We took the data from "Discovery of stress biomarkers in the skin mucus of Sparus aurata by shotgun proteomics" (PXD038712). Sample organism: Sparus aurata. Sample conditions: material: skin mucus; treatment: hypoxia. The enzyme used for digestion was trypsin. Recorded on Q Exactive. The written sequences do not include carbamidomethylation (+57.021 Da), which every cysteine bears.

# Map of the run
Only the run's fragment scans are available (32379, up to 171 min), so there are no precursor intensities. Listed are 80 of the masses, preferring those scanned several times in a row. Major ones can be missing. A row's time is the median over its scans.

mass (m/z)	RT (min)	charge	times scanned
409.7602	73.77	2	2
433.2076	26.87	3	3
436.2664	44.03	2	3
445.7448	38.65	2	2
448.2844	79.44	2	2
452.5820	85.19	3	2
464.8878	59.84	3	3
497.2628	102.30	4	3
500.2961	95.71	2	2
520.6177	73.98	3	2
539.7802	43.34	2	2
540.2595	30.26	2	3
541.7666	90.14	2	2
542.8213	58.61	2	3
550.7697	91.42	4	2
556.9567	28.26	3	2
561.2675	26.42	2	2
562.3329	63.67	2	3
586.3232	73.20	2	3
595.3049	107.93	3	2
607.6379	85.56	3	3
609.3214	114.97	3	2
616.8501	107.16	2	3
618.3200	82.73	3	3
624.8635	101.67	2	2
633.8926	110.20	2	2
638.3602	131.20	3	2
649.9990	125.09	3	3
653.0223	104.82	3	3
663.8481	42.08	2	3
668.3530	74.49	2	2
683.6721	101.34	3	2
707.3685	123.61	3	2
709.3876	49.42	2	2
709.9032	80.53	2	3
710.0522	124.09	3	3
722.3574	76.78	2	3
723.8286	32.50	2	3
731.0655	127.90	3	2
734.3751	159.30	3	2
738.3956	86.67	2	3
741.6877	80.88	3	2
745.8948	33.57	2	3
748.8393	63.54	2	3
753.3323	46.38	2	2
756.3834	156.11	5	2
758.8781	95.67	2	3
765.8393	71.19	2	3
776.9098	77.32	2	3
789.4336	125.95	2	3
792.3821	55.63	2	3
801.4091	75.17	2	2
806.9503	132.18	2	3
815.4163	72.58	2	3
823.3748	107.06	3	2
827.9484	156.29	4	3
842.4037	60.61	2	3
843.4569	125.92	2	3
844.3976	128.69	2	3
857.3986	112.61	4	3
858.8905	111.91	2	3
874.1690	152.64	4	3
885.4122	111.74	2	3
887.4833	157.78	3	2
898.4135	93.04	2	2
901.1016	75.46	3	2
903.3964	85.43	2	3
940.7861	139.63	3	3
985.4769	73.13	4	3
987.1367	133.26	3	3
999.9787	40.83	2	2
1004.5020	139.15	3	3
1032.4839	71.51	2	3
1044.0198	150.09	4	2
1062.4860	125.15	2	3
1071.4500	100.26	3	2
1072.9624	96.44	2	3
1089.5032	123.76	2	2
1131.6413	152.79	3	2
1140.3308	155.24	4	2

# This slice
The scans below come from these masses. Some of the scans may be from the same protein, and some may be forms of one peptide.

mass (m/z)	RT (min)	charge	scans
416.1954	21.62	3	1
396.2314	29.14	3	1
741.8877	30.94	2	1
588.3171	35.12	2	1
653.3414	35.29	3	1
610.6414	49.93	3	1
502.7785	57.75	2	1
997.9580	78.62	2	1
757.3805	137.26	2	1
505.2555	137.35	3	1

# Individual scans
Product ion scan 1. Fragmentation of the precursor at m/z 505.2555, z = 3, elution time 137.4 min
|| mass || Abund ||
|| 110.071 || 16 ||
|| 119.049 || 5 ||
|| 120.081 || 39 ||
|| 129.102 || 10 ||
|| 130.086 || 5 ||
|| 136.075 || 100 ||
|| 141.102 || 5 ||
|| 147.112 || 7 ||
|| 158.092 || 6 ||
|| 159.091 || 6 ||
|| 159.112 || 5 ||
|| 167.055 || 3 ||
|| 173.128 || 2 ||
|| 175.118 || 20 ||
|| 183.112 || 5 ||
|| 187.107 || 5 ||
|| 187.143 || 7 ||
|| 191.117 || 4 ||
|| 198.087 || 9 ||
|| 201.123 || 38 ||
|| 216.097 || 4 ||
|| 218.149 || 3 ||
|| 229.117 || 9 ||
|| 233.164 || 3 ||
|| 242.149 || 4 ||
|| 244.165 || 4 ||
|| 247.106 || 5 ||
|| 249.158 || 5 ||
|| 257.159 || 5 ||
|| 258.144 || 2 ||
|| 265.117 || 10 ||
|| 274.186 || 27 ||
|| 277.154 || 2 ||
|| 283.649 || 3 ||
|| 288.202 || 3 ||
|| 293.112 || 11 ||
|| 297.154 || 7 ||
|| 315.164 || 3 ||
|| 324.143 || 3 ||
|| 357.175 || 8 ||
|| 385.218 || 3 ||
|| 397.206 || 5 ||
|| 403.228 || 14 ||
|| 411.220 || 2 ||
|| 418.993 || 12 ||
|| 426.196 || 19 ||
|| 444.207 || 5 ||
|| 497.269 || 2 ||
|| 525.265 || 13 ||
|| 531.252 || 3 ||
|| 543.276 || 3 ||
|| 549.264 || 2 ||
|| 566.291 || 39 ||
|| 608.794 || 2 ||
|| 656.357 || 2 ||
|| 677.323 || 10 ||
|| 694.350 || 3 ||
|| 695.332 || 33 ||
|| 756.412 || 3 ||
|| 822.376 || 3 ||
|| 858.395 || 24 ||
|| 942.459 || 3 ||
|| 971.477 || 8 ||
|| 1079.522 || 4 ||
Peak identities: 175.118 y1 +R, 274.186 y2 +V, 403.228 y3 +E, 566.291 y4 +Y, 283.649 y4^2, 695.332 y5 +E, 858.395 y6 +Y, 971.477 y7 +L, 229.117 b2 +DL, 357.175 b3 +Q, 444.207 b4 +S, 543.276 b5 +V, 656.357 b6 +L, 158.092 y1-NH3, 257.159 y2-NH3, 385.218 y3-H2O, 549.264 y4-NH3, 677.323 y5-H2O, 426.196 b4-H2O, 525.265 b5-H2O, 201.123 a2, 159.112 SV-CO internal, 187.107 SV internal, 198.087 QS-H2O internal, 216.097 QS internal, 242.149 LQ internal, 249.158 LY-CO internal, 265.117 YE-CO internal, 277.154 LY internal, 293.112 YE internal, 297.154 QSV-H2O internal, 315.164 QSV internal, 136.075 Imm-Y
What it could be:
1. DLQSVLYEYEVR | 0.99
From: Envoplakin-like (LOC115575925, A0A671TZM8)

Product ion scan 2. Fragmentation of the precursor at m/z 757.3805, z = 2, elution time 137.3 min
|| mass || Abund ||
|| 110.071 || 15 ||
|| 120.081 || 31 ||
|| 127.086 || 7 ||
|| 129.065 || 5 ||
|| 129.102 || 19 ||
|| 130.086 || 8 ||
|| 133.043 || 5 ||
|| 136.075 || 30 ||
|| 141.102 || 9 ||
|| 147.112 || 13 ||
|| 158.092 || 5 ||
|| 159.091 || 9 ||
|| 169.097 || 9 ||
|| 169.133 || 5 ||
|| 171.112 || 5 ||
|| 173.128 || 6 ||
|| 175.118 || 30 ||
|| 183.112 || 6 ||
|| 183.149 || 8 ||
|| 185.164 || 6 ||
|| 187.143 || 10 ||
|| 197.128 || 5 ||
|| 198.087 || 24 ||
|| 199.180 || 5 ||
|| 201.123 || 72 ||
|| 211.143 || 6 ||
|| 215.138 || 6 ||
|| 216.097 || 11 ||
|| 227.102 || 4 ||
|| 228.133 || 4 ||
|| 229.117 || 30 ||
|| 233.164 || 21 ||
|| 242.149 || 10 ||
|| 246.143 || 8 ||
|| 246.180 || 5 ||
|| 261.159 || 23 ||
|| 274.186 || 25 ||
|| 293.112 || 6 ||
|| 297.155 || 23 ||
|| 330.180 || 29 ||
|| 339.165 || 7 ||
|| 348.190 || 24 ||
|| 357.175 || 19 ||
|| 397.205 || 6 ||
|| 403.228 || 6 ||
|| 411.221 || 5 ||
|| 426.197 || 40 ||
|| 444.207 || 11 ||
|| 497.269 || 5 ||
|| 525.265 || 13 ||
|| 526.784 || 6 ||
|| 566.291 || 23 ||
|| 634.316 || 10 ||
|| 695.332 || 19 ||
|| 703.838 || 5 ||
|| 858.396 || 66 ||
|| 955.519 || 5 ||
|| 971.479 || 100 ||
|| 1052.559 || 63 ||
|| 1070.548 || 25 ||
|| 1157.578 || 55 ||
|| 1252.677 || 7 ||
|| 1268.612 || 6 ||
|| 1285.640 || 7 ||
Same neutral mass as scan 1, at another charge and at about the same time. The peaks in common include scan 1's b4, y1, y2, y3, y4, y5, y6 and y7.
Peak identities: 175.118 y1 +R, 274.186 y2 +V, 403.228 y3 +E, 566.291 y4 +Y, 695.332 y5 +E, 858.396 y6 +Y, 971.479 y7 +L, 1070.548 y8 +V, 1157.578 y9 +S, 1285.640 y10 +Q, 229.117 b2 +DL, 357.175 b3 +Q, 444.207 b4 +S, 158.092 y1-NH3, 1268.612 y10-NH3, 634.316 y10-H2O^2, 339.165 b3-H2O, 426.197 b4-H2O, 525.265 b5-H2O, 201.123 a2, 198.087 QS-H2O internal, 216.097 QS internal, 242.149 LQ internal, 293.112 YE internal, 136.075 Imm-Y
What it could be:
1. DLQSVLYEYEVR | 0.99
From: Envoplakin-like (LOC115575925, A0A671TZM8)

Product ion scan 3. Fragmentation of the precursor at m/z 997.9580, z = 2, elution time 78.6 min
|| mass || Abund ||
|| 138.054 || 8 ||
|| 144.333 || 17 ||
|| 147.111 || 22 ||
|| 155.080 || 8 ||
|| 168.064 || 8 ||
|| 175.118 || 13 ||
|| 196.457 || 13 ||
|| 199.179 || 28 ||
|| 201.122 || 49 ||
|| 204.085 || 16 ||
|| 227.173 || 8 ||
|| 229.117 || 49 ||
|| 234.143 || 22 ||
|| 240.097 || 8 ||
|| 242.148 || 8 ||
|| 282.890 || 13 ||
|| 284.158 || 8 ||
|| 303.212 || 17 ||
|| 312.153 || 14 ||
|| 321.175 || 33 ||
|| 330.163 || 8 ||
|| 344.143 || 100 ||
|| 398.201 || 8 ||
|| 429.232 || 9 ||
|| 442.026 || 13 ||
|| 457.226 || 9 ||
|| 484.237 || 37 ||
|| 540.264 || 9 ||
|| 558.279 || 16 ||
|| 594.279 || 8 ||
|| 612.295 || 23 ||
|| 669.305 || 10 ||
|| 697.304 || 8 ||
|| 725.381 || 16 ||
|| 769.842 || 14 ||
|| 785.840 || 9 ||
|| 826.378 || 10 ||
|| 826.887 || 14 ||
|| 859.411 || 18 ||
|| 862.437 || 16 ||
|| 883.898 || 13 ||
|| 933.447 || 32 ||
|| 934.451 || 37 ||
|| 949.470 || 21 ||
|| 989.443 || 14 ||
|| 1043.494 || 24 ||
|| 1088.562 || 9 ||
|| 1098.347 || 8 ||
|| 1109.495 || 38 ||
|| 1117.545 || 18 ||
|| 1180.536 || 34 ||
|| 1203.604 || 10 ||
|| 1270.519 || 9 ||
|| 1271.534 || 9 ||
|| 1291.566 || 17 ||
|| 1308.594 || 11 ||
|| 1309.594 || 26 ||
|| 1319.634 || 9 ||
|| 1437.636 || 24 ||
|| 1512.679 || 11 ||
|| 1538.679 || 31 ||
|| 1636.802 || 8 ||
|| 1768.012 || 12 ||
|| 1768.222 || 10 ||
Peak identities: 147.111 y1 +K, 234.143 y2 +S, 321.175 y3 +S, 484.237 y4 +Y, 612.295 y5 +Q, 725.381 y6 +L, 862.437 y7 +H, 949.470 y8 +S, 1109.495 y9 +C, 1180.536 y10 +A, 1308.594 y11 +Q, 1437.636 y12 +E, 1538.679 y13 +T, 769.842 y13^2, 826.378 y14^2 +L, 883.898 y15^2 +D, 229.117 b2 +DL, 344.143 b3 +D, 457.226 b4 +L, 558.279 b5 +T, 1270.519 b11, 594.279 y5-H2O, 1291.566 y11-NH3, 540.264 b5-H2O, 669.305 b6-H2O, 201.122 a2, 429.232 a4, 989.443 prec-NH3^2, 242.148 LQ internal, 312.153 DLT-H2O internal, 330.163 DLT internal, 826.887 y14^2 isotope
What it could be:
1. DLDLTEQACSHLQYSSK | 0.99
From: Envoplakin-like (LOC115575925, A0A671TZM8)

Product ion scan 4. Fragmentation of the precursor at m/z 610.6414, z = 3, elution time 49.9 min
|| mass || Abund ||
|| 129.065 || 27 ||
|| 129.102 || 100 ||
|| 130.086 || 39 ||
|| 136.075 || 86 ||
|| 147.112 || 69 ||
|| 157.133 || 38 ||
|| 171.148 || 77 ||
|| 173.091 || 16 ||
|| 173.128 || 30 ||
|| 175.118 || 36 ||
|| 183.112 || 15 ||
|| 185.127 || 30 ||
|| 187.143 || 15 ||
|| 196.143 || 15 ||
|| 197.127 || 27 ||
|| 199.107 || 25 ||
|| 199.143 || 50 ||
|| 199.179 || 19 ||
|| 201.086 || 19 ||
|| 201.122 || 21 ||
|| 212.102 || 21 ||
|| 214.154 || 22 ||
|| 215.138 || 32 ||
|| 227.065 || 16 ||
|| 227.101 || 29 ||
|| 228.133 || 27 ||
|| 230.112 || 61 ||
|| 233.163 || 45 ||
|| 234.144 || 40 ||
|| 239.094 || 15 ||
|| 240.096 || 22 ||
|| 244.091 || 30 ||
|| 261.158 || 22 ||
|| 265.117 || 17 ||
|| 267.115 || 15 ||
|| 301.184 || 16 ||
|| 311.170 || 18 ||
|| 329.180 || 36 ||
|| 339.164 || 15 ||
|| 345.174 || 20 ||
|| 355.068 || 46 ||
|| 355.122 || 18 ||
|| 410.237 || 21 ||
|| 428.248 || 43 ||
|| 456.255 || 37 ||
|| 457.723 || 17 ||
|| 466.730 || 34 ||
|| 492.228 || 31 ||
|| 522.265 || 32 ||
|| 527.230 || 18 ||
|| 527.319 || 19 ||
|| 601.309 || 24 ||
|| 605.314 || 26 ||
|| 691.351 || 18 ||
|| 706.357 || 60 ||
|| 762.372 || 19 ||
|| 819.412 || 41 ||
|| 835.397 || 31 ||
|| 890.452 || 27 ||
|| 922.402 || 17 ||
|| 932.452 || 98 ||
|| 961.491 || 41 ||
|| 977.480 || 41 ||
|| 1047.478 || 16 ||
Peak identities: 147.112 y1 +K, 234.144 y2 +S, 492.228 y4 +EE, 605.314 y5 +L, 706.357 y6 +T, 835.397 y7 +E, 932.452 y8 +P, 466.730 y8^2, 1047.478 y9 +D, 199.143 b2 +VV, 428.248 b4 +TQ, 527.319 b5 +V, 129.102 y1-H2O, 130.086 y1-NH3, 345.174 y3-H2O, 173.091 y3-H2O^2, 457.723 y8-H2O^2, 410.237 b4-H2O, 171.148 a2, 311.170 VTQ-H2O internal, 329.180 VTQ internal
What it could be:
1. VVTQVQQDPETLEESK | 0.99
From: Envoplakin-like (LOC115575925, A0A671TZM8)

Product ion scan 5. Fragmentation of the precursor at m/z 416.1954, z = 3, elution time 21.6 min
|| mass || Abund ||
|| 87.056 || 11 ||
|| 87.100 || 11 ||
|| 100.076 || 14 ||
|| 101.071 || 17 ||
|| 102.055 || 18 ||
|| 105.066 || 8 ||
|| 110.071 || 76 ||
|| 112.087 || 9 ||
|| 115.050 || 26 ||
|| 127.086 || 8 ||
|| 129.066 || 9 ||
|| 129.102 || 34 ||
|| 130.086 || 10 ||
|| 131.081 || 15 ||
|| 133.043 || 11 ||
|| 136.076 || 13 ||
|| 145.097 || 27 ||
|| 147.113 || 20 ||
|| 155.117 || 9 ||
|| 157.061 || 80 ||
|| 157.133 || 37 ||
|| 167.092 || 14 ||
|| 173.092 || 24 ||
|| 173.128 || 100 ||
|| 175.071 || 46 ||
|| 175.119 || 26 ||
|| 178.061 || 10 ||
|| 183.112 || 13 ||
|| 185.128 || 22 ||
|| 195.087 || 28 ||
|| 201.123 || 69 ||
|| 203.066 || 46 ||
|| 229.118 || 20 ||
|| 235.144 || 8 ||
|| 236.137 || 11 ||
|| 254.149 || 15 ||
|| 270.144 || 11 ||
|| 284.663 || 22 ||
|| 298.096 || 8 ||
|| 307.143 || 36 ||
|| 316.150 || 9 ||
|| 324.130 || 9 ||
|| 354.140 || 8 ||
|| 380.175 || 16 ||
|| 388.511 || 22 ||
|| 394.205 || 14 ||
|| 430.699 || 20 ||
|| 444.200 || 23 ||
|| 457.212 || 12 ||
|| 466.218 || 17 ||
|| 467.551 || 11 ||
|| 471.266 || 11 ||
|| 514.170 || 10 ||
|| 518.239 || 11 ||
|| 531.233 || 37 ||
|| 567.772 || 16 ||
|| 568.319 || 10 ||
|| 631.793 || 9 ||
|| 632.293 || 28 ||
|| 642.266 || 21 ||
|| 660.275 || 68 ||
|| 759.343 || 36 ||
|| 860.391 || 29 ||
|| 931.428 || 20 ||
Peak identities: 147.113 y1 +K, 307.143 y2 +C, 444.200 y3 +H, 531.233 y4 +S, 660.275 y5 +E, 759.343 y6 +V, 380.175 y6^2, 860.391 y7 +T, 430.699 y7^2, 931.428 y8 +A, 466.218 y8^2, 203.066 b2 +SD, 316.150 b3 +I, 129.102 y1-H2O, 130.086 y1-NH3, 642.266 y5-H2O, 457.212 y8-H2O^2, 175.071 a2, 354.140 ESH internal, 514.170 ESHC internal, 102.055 Imm-E, 110.071 Imm-H, 133.043 Imm-C(cam)
What it could be:
1. SDIATVESHCK | 0.99
From: Envoplakin-like (LOC115575925, A0A671TZM8)

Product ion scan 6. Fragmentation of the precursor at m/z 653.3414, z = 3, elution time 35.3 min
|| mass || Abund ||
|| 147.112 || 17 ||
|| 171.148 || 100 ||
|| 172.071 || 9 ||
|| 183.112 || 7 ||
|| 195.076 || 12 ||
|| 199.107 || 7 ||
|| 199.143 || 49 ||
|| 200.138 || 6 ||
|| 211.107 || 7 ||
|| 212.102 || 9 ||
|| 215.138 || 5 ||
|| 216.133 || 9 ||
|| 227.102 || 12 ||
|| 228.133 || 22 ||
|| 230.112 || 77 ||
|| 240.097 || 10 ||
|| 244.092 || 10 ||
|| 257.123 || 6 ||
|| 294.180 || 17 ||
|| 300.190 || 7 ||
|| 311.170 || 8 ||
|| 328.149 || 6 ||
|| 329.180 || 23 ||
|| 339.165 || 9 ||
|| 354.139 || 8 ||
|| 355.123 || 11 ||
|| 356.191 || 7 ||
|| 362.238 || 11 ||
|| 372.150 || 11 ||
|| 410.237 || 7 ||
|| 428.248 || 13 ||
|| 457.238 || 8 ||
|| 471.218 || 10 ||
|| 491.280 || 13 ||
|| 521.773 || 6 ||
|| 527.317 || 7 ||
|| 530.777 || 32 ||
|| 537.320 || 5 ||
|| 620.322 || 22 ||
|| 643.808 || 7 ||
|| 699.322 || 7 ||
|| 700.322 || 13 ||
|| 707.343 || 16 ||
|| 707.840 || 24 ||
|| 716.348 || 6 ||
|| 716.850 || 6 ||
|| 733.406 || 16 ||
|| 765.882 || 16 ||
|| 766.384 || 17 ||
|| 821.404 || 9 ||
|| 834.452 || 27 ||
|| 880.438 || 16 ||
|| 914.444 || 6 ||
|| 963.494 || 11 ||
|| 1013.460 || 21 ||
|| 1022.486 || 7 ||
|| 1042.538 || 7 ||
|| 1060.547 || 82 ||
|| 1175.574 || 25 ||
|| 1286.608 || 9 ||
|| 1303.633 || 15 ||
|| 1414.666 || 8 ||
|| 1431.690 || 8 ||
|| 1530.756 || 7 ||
Compared with scan 4, this peptide measures about 128.10 Da heavier. Shared peaks include that scan's b2, b4, b5 and y1. Shifted by that mass: that scan's y2 to 362.238 (y3 here), y4 to 620.322 (y5 here), y5 to 733.406 (y6 here), y6 to 834.452 (y7 here), y7 to 963.494 (y8 here).
Peak identities: 147.112 y1 +K, 362.238 y3 +SK, 491.280 y4 +E, 620.322 y5 +E, 733.406 y6 +L, 834.452 y7 +T, 963.494 y8 +E, 1060.547 y9 +P, 530.777 y9^2, 1175.574 y10 +D, 1303.633 y11 +Q, 1431.690 y12 +Q, 716.348 y12^2, 1530.756 y13 +V, 765.882 y13^2, 880.438 y15^2 +TQ, 199.143 b2 +VV, 300.190 b3 +T, 428.248 b4 +Q, 527.317 b5 +V, 1042.538 y9-H2O, 521.773 y9-H2O^2, 1286.608 y11-NH3, 643.808 y11-NH3^2, 1414.666 y12-NH3, 707.343 y12-H2O^2, 707.840 y12-NH3^2, 821.404 y14-NH3^2, 410.237 b4-H2O, 171.148 a2, 199.107 PE-CO internal, 200.138 QV-CO internal, 212.102 TQ-H2O internal, 215.138 TL internal, 216.133 SK internal, 227.102 PE internal, 228.133 QV internal, 230.112 TQ internal, 244.092 QD internal, 257.123 QQ internal, 311.170 VTQ-H2O internal, 328.149 PET internal, 329.180 VTQ internal, 356.191 QVQ internal, 372.150 QQD internal, 457.238 TQVQ internal, 471.218 VQQD internal, 716.850 y12^2 isotope, 766.384 y13^2 isotope
What it could be:
1. VVTQVQQDPETLEESKK | 0.99
From: Envoplakin-like (LOC115575925, A0A671TZM8)

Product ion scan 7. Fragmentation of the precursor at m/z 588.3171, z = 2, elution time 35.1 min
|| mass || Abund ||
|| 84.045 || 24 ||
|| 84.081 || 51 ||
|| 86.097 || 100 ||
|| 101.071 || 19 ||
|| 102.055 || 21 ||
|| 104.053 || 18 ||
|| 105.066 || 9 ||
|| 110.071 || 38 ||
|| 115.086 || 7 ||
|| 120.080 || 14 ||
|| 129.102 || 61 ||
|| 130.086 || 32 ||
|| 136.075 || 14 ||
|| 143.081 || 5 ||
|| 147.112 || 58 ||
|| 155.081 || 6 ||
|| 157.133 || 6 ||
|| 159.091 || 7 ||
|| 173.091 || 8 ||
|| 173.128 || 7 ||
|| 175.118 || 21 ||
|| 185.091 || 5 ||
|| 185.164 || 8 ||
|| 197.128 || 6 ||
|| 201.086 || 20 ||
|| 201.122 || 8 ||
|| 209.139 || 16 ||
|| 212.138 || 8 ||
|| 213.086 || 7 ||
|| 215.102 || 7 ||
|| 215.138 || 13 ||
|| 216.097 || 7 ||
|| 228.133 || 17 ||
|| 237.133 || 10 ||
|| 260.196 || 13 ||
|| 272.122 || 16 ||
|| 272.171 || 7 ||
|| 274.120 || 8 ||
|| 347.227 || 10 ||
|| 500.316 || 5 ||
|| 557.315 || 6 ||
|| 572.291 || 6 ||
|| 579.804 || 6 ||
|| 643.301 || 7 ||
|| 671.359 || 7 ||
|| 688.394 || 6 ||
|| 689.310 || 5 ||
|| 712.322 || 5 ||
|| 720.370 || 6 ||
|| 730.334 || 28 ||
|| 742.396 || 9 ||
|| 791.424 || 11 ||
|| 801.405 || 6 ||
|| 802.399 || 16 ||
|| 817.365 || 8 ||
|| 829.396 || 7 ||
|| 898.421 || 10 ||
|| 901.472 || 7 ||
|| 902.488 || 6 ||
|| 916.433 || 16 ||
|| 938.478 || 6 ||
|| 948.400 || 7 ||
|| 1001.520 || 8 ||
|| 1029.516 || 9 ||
Peak identities: 147.112 y1 +K, 260.196 y2 +L, 347.227 y3 +S, 643.301 b5, 730.334 b6 +S, 829.396 b7 +V, 916.433 b8 +S, 1029.516 b9 +L, 129.102 y1-H2O, 130.086 y1-NH3, 712.322 b6-H2O, 898.421 b8-H2O, 801.405 a7, 1001.520 a9, 579.804 prec-NH3^2, 84.045 Imm-E-H2O, 84.081 Imm-K-NH3, 86.097 Imm-L/I, 102.055 Imm-E
What it could be:
1. RDIEESVSLK | 0.99
From: Envoplakin-like (LOC115575925, A0A671TZM8)

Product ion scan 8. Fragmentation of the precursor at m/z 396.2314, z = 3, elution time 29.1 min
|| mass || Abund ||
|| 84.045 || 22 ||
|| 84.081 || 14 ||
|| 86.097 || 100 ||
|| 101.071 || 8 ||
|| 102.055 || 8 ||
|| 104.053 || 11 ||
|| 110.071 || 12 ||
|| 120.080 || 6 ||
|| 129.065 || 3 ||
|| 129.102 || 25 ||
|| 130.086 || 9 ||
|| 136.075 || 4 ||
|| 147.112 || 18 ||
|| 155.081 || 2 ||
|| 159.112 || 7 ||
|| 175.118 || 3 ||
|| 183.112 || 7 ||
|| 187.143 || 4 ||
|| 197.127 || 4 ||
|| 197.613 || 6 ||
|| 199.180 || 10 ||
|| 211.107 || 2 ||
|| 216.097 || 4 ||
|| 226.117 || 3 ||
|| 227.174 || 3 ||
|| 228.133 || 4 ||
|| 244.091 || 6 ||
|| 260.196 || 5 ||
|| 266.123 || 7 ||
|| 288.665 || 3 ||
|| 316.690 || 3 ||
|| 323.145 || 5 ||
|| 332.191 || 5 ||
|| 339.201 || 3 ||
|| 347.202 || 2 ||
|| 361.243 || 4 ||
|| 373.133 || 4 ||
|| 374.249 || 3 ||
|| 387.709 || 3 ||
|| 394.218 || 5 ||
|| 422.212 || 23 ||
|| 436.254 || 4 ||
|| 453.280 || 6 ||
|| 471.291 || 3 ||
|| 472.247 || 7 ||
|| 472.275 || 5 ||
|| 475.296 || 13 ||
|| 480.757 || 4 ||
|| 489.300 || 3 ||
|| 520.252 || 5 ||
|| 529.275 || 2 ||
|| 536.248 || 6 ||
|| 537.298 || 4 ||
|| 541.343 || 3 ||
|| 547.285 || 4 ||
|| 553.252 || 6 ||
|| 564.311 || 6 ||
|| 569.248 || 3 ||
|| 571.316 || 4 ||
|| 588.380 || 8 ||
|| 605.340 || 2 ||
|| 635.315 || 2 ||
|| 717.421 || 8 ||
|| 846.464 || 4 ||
Peak identities: 147.112 y1 +K, 374.249 y3 +AR, 475.296 y4 +T, 588.380 y5 +I, 717.421 y6 +E, 846.464 y7 +E, 480.757 y8^2 +N, 537.298 y9^2 +L, 227.174 b2 +IL, 129.102 y1-H2O, 130.086 y1-NH3, 472.247 y8-NH3^2, 199.180 a2, 373.133 NEE internal, 84.045 Imm-E-H2O, 84.081 Imm-K-NH3, 86.097 Imm-L/I, 102.055 Imm-E
What it could be:
1. ILNEEITARK | 0.99
From: Envoplakin-like (LOC115575925, A0A671TZM8)

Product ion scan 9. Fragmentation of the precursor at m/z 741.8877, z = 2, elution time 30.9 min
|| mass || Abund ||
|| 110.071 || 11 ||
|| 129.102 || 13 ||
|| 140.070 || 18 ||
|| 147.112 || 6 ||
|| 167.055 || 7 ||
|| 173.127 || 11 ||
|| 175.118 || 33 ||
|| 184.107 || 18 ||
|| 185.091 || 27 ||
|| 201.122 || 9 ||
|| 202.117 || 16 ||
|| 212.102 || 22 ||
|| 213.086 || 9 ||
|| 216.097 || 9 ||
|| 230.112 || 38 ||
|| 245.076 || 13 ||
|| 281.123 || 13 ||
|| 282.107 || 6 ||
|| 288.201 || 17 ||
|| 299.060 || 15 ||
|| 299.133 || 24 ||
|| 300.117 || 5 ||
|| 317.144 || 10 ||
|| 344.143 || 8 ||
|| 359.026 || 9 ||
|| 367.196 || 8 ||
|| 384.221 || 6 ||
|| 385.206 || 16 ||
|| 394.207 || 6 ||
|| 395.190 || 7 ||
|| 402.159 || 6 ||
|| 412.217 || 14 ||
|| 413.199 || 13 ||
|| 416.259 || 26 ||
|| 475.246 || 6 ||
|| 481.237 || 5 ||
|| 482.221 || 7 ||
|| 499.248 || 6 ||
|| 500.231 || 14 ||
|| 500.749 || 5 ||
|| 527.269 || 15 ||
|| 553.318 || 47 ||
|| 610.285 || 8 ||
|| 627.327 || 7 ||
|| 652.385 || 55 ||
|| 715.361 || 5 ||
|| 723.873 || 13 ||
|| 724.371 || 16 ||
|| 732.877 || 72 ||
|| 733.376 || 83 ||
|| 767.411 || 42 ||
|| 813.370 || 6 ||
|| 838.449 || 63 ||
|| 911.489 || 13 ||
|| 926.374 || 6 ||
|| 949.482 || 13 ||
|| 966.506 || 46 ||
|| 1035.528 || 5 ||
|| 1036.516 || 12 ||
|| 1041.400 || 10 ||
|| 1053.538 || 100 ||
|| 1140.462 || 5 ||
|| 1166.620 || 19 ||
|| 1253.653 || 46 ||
Peak identities: 175.118 y1 +R, 288.201 y2 +I, 416.259 y3 +Q, 553.318 y4 +H, 652.385 y5 +V, 767.411 y6 +D, 838.449 y7 +A, 966.506 y8 +Q, 1053.538 y9 +S, 527.269 y9^2, 1166.620 y10 +L, 1253.653 y11 +S, 627.327 y11^2, 230.112 b2 +QT, 317.144 b3 +S, 949.482 y8-NH3, 475.246 y8-NH3^2, 1035.528 y9-H2O, 1036.516 y9-NH3, 212.102 b2-H2O, 213.086 b2-NH3, 299.133 b3-H2O, 300.117 b3-NH3, 412.217 b4-H2O, 413.199 b4-NH3, 499.248 b5-H2O, 500.231 b5-NH3, 813.370 b8-H2O, 202.117 a2, 732.877 prec-H2O^2, 733.376 prec-NH3^2, 173.127 SL-CO internal, 201.122 SL internal, 216.097 SQ internal, 402.159 SQAD internal, 110.071 Imm-H
What it could be:
1. QTSLSQADVHQIR | 0.99
From: Envoplakin-like (LOC115575925, A0A671TZM8)

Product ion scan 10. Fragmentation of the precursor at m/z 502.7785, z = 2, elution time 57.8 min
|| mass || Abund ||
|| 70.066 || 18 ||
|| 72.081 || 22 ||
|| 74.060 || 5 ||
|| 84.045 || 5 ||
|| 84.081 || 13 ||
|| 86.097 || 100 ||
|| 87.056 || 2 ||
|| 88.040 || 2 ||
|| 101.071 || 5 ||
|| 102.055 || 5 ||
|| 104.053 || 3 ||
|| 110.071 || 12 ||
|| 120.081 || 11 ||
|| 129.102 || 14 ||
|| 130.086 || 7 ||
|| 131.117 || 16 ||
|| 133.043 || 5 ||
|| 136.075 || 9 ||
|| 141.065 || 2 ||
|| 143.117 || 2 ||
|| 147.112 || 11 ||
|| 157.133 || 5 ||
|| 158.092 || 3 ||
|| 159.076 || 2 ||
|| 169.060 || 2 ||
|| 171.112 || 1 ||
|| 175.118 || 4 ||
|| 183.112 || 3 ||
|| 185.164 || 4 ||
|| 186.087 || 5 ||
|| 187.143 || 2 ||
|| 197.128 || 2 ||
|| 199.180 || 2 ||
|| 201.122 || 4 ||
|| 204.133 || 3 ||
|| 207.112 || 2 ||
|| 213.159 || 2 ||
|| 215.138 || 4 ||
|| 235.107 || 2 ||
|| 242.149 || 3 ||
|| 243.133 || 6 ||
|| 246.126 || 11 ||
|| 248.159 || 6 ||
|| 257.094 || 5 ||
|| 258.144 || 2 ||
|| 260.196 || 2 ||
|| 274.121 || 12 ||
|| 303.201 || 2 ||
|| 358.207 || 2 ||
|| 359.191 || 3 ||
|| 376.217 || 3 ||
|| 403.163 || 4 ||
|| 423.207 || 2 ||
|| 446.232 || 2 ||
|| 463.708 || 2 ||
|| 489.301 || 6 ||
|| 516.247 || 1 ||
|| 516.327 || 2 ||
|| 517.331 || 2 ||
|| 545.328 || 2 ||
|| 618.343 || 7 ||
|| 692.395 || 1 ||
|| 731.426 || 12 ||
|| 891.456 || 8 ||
Peak identities: 147.112 y1 +K, 248.159 y2 +T, 376.217 y3 +Q, 489.301 y4 +L, 618.343 y5 +E, 731.426 y6 +L, 891.456 y7 +C, 446.232 y7^2, 274.121 b2 +IC, 516.247 b4 +LE, 129.102 y1-H2O, 130.086 y1-NH3, 358.207 y3-H2O, 359.191 y3-NH3, 246.126 a2, 215.138 LE-CO internal, 242.149 LQ internal, 243.133 LE internal, 403.163 CLE internal, 74.060 Imm-T, 84.045 Imm-E-H2O, 84.081 Imm-K-NH3, 86.097 Imm-L/I, 101.071 Imm-Q, 102.055 Imm-E, 133.043 Imm-C(cam)
What it could be:
1. ICLELQTK | 0.90
From: Envoplakin-like (LOC115575925, A0A671TZM8)

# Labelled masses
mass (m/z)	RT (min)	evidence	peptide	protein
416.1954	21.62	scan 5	SDIATVESHCK	Envoplakin-like (A0A671TZM8)
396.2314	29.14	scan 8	ILNEEITARK	Envoplakin-like (A0A671TZM8)
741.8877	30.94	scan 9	QTSLSQADVHQIR	Envoplakin-like (A0A671TZM8)
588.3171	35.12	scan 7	RDIEESVSLK	Envoplakin-like (A0A671TZM8)
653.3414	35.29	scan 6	VVTQVQQDPETLEESKK	Envoplakin-like (A0A671TZM8)
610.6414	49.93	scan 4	VVTQVQQDPETLEESK	Envoplakin-like (A0A671TZM8)
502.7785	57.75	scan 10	ICLELQTK	Envoplakin-like (A0A671TZM8)
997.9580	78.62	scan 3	DLDLTEQACSHLQYSSK	Envoplakin-like (A0A671TZM8)
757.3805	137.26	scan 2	DLQSVLYEYEVR	Envoplakin-like (A0A671TZM8)
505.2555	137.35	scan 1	DLQSVLYEYEVR	Envoplakin-like (A0A671TZM8)

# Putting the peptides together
- Scans 1, 2, 3, 4, 5, 6, 7, 8, 9 and 10: 9 peptides of Envoplakin-like (LOC115575925, A0A671TZM8). These scans cover residues 369-385, 487-498, 590-599, 721-728, 776-786, 817-833, 1073-1082 and 1099-1111 of its 1709 residues.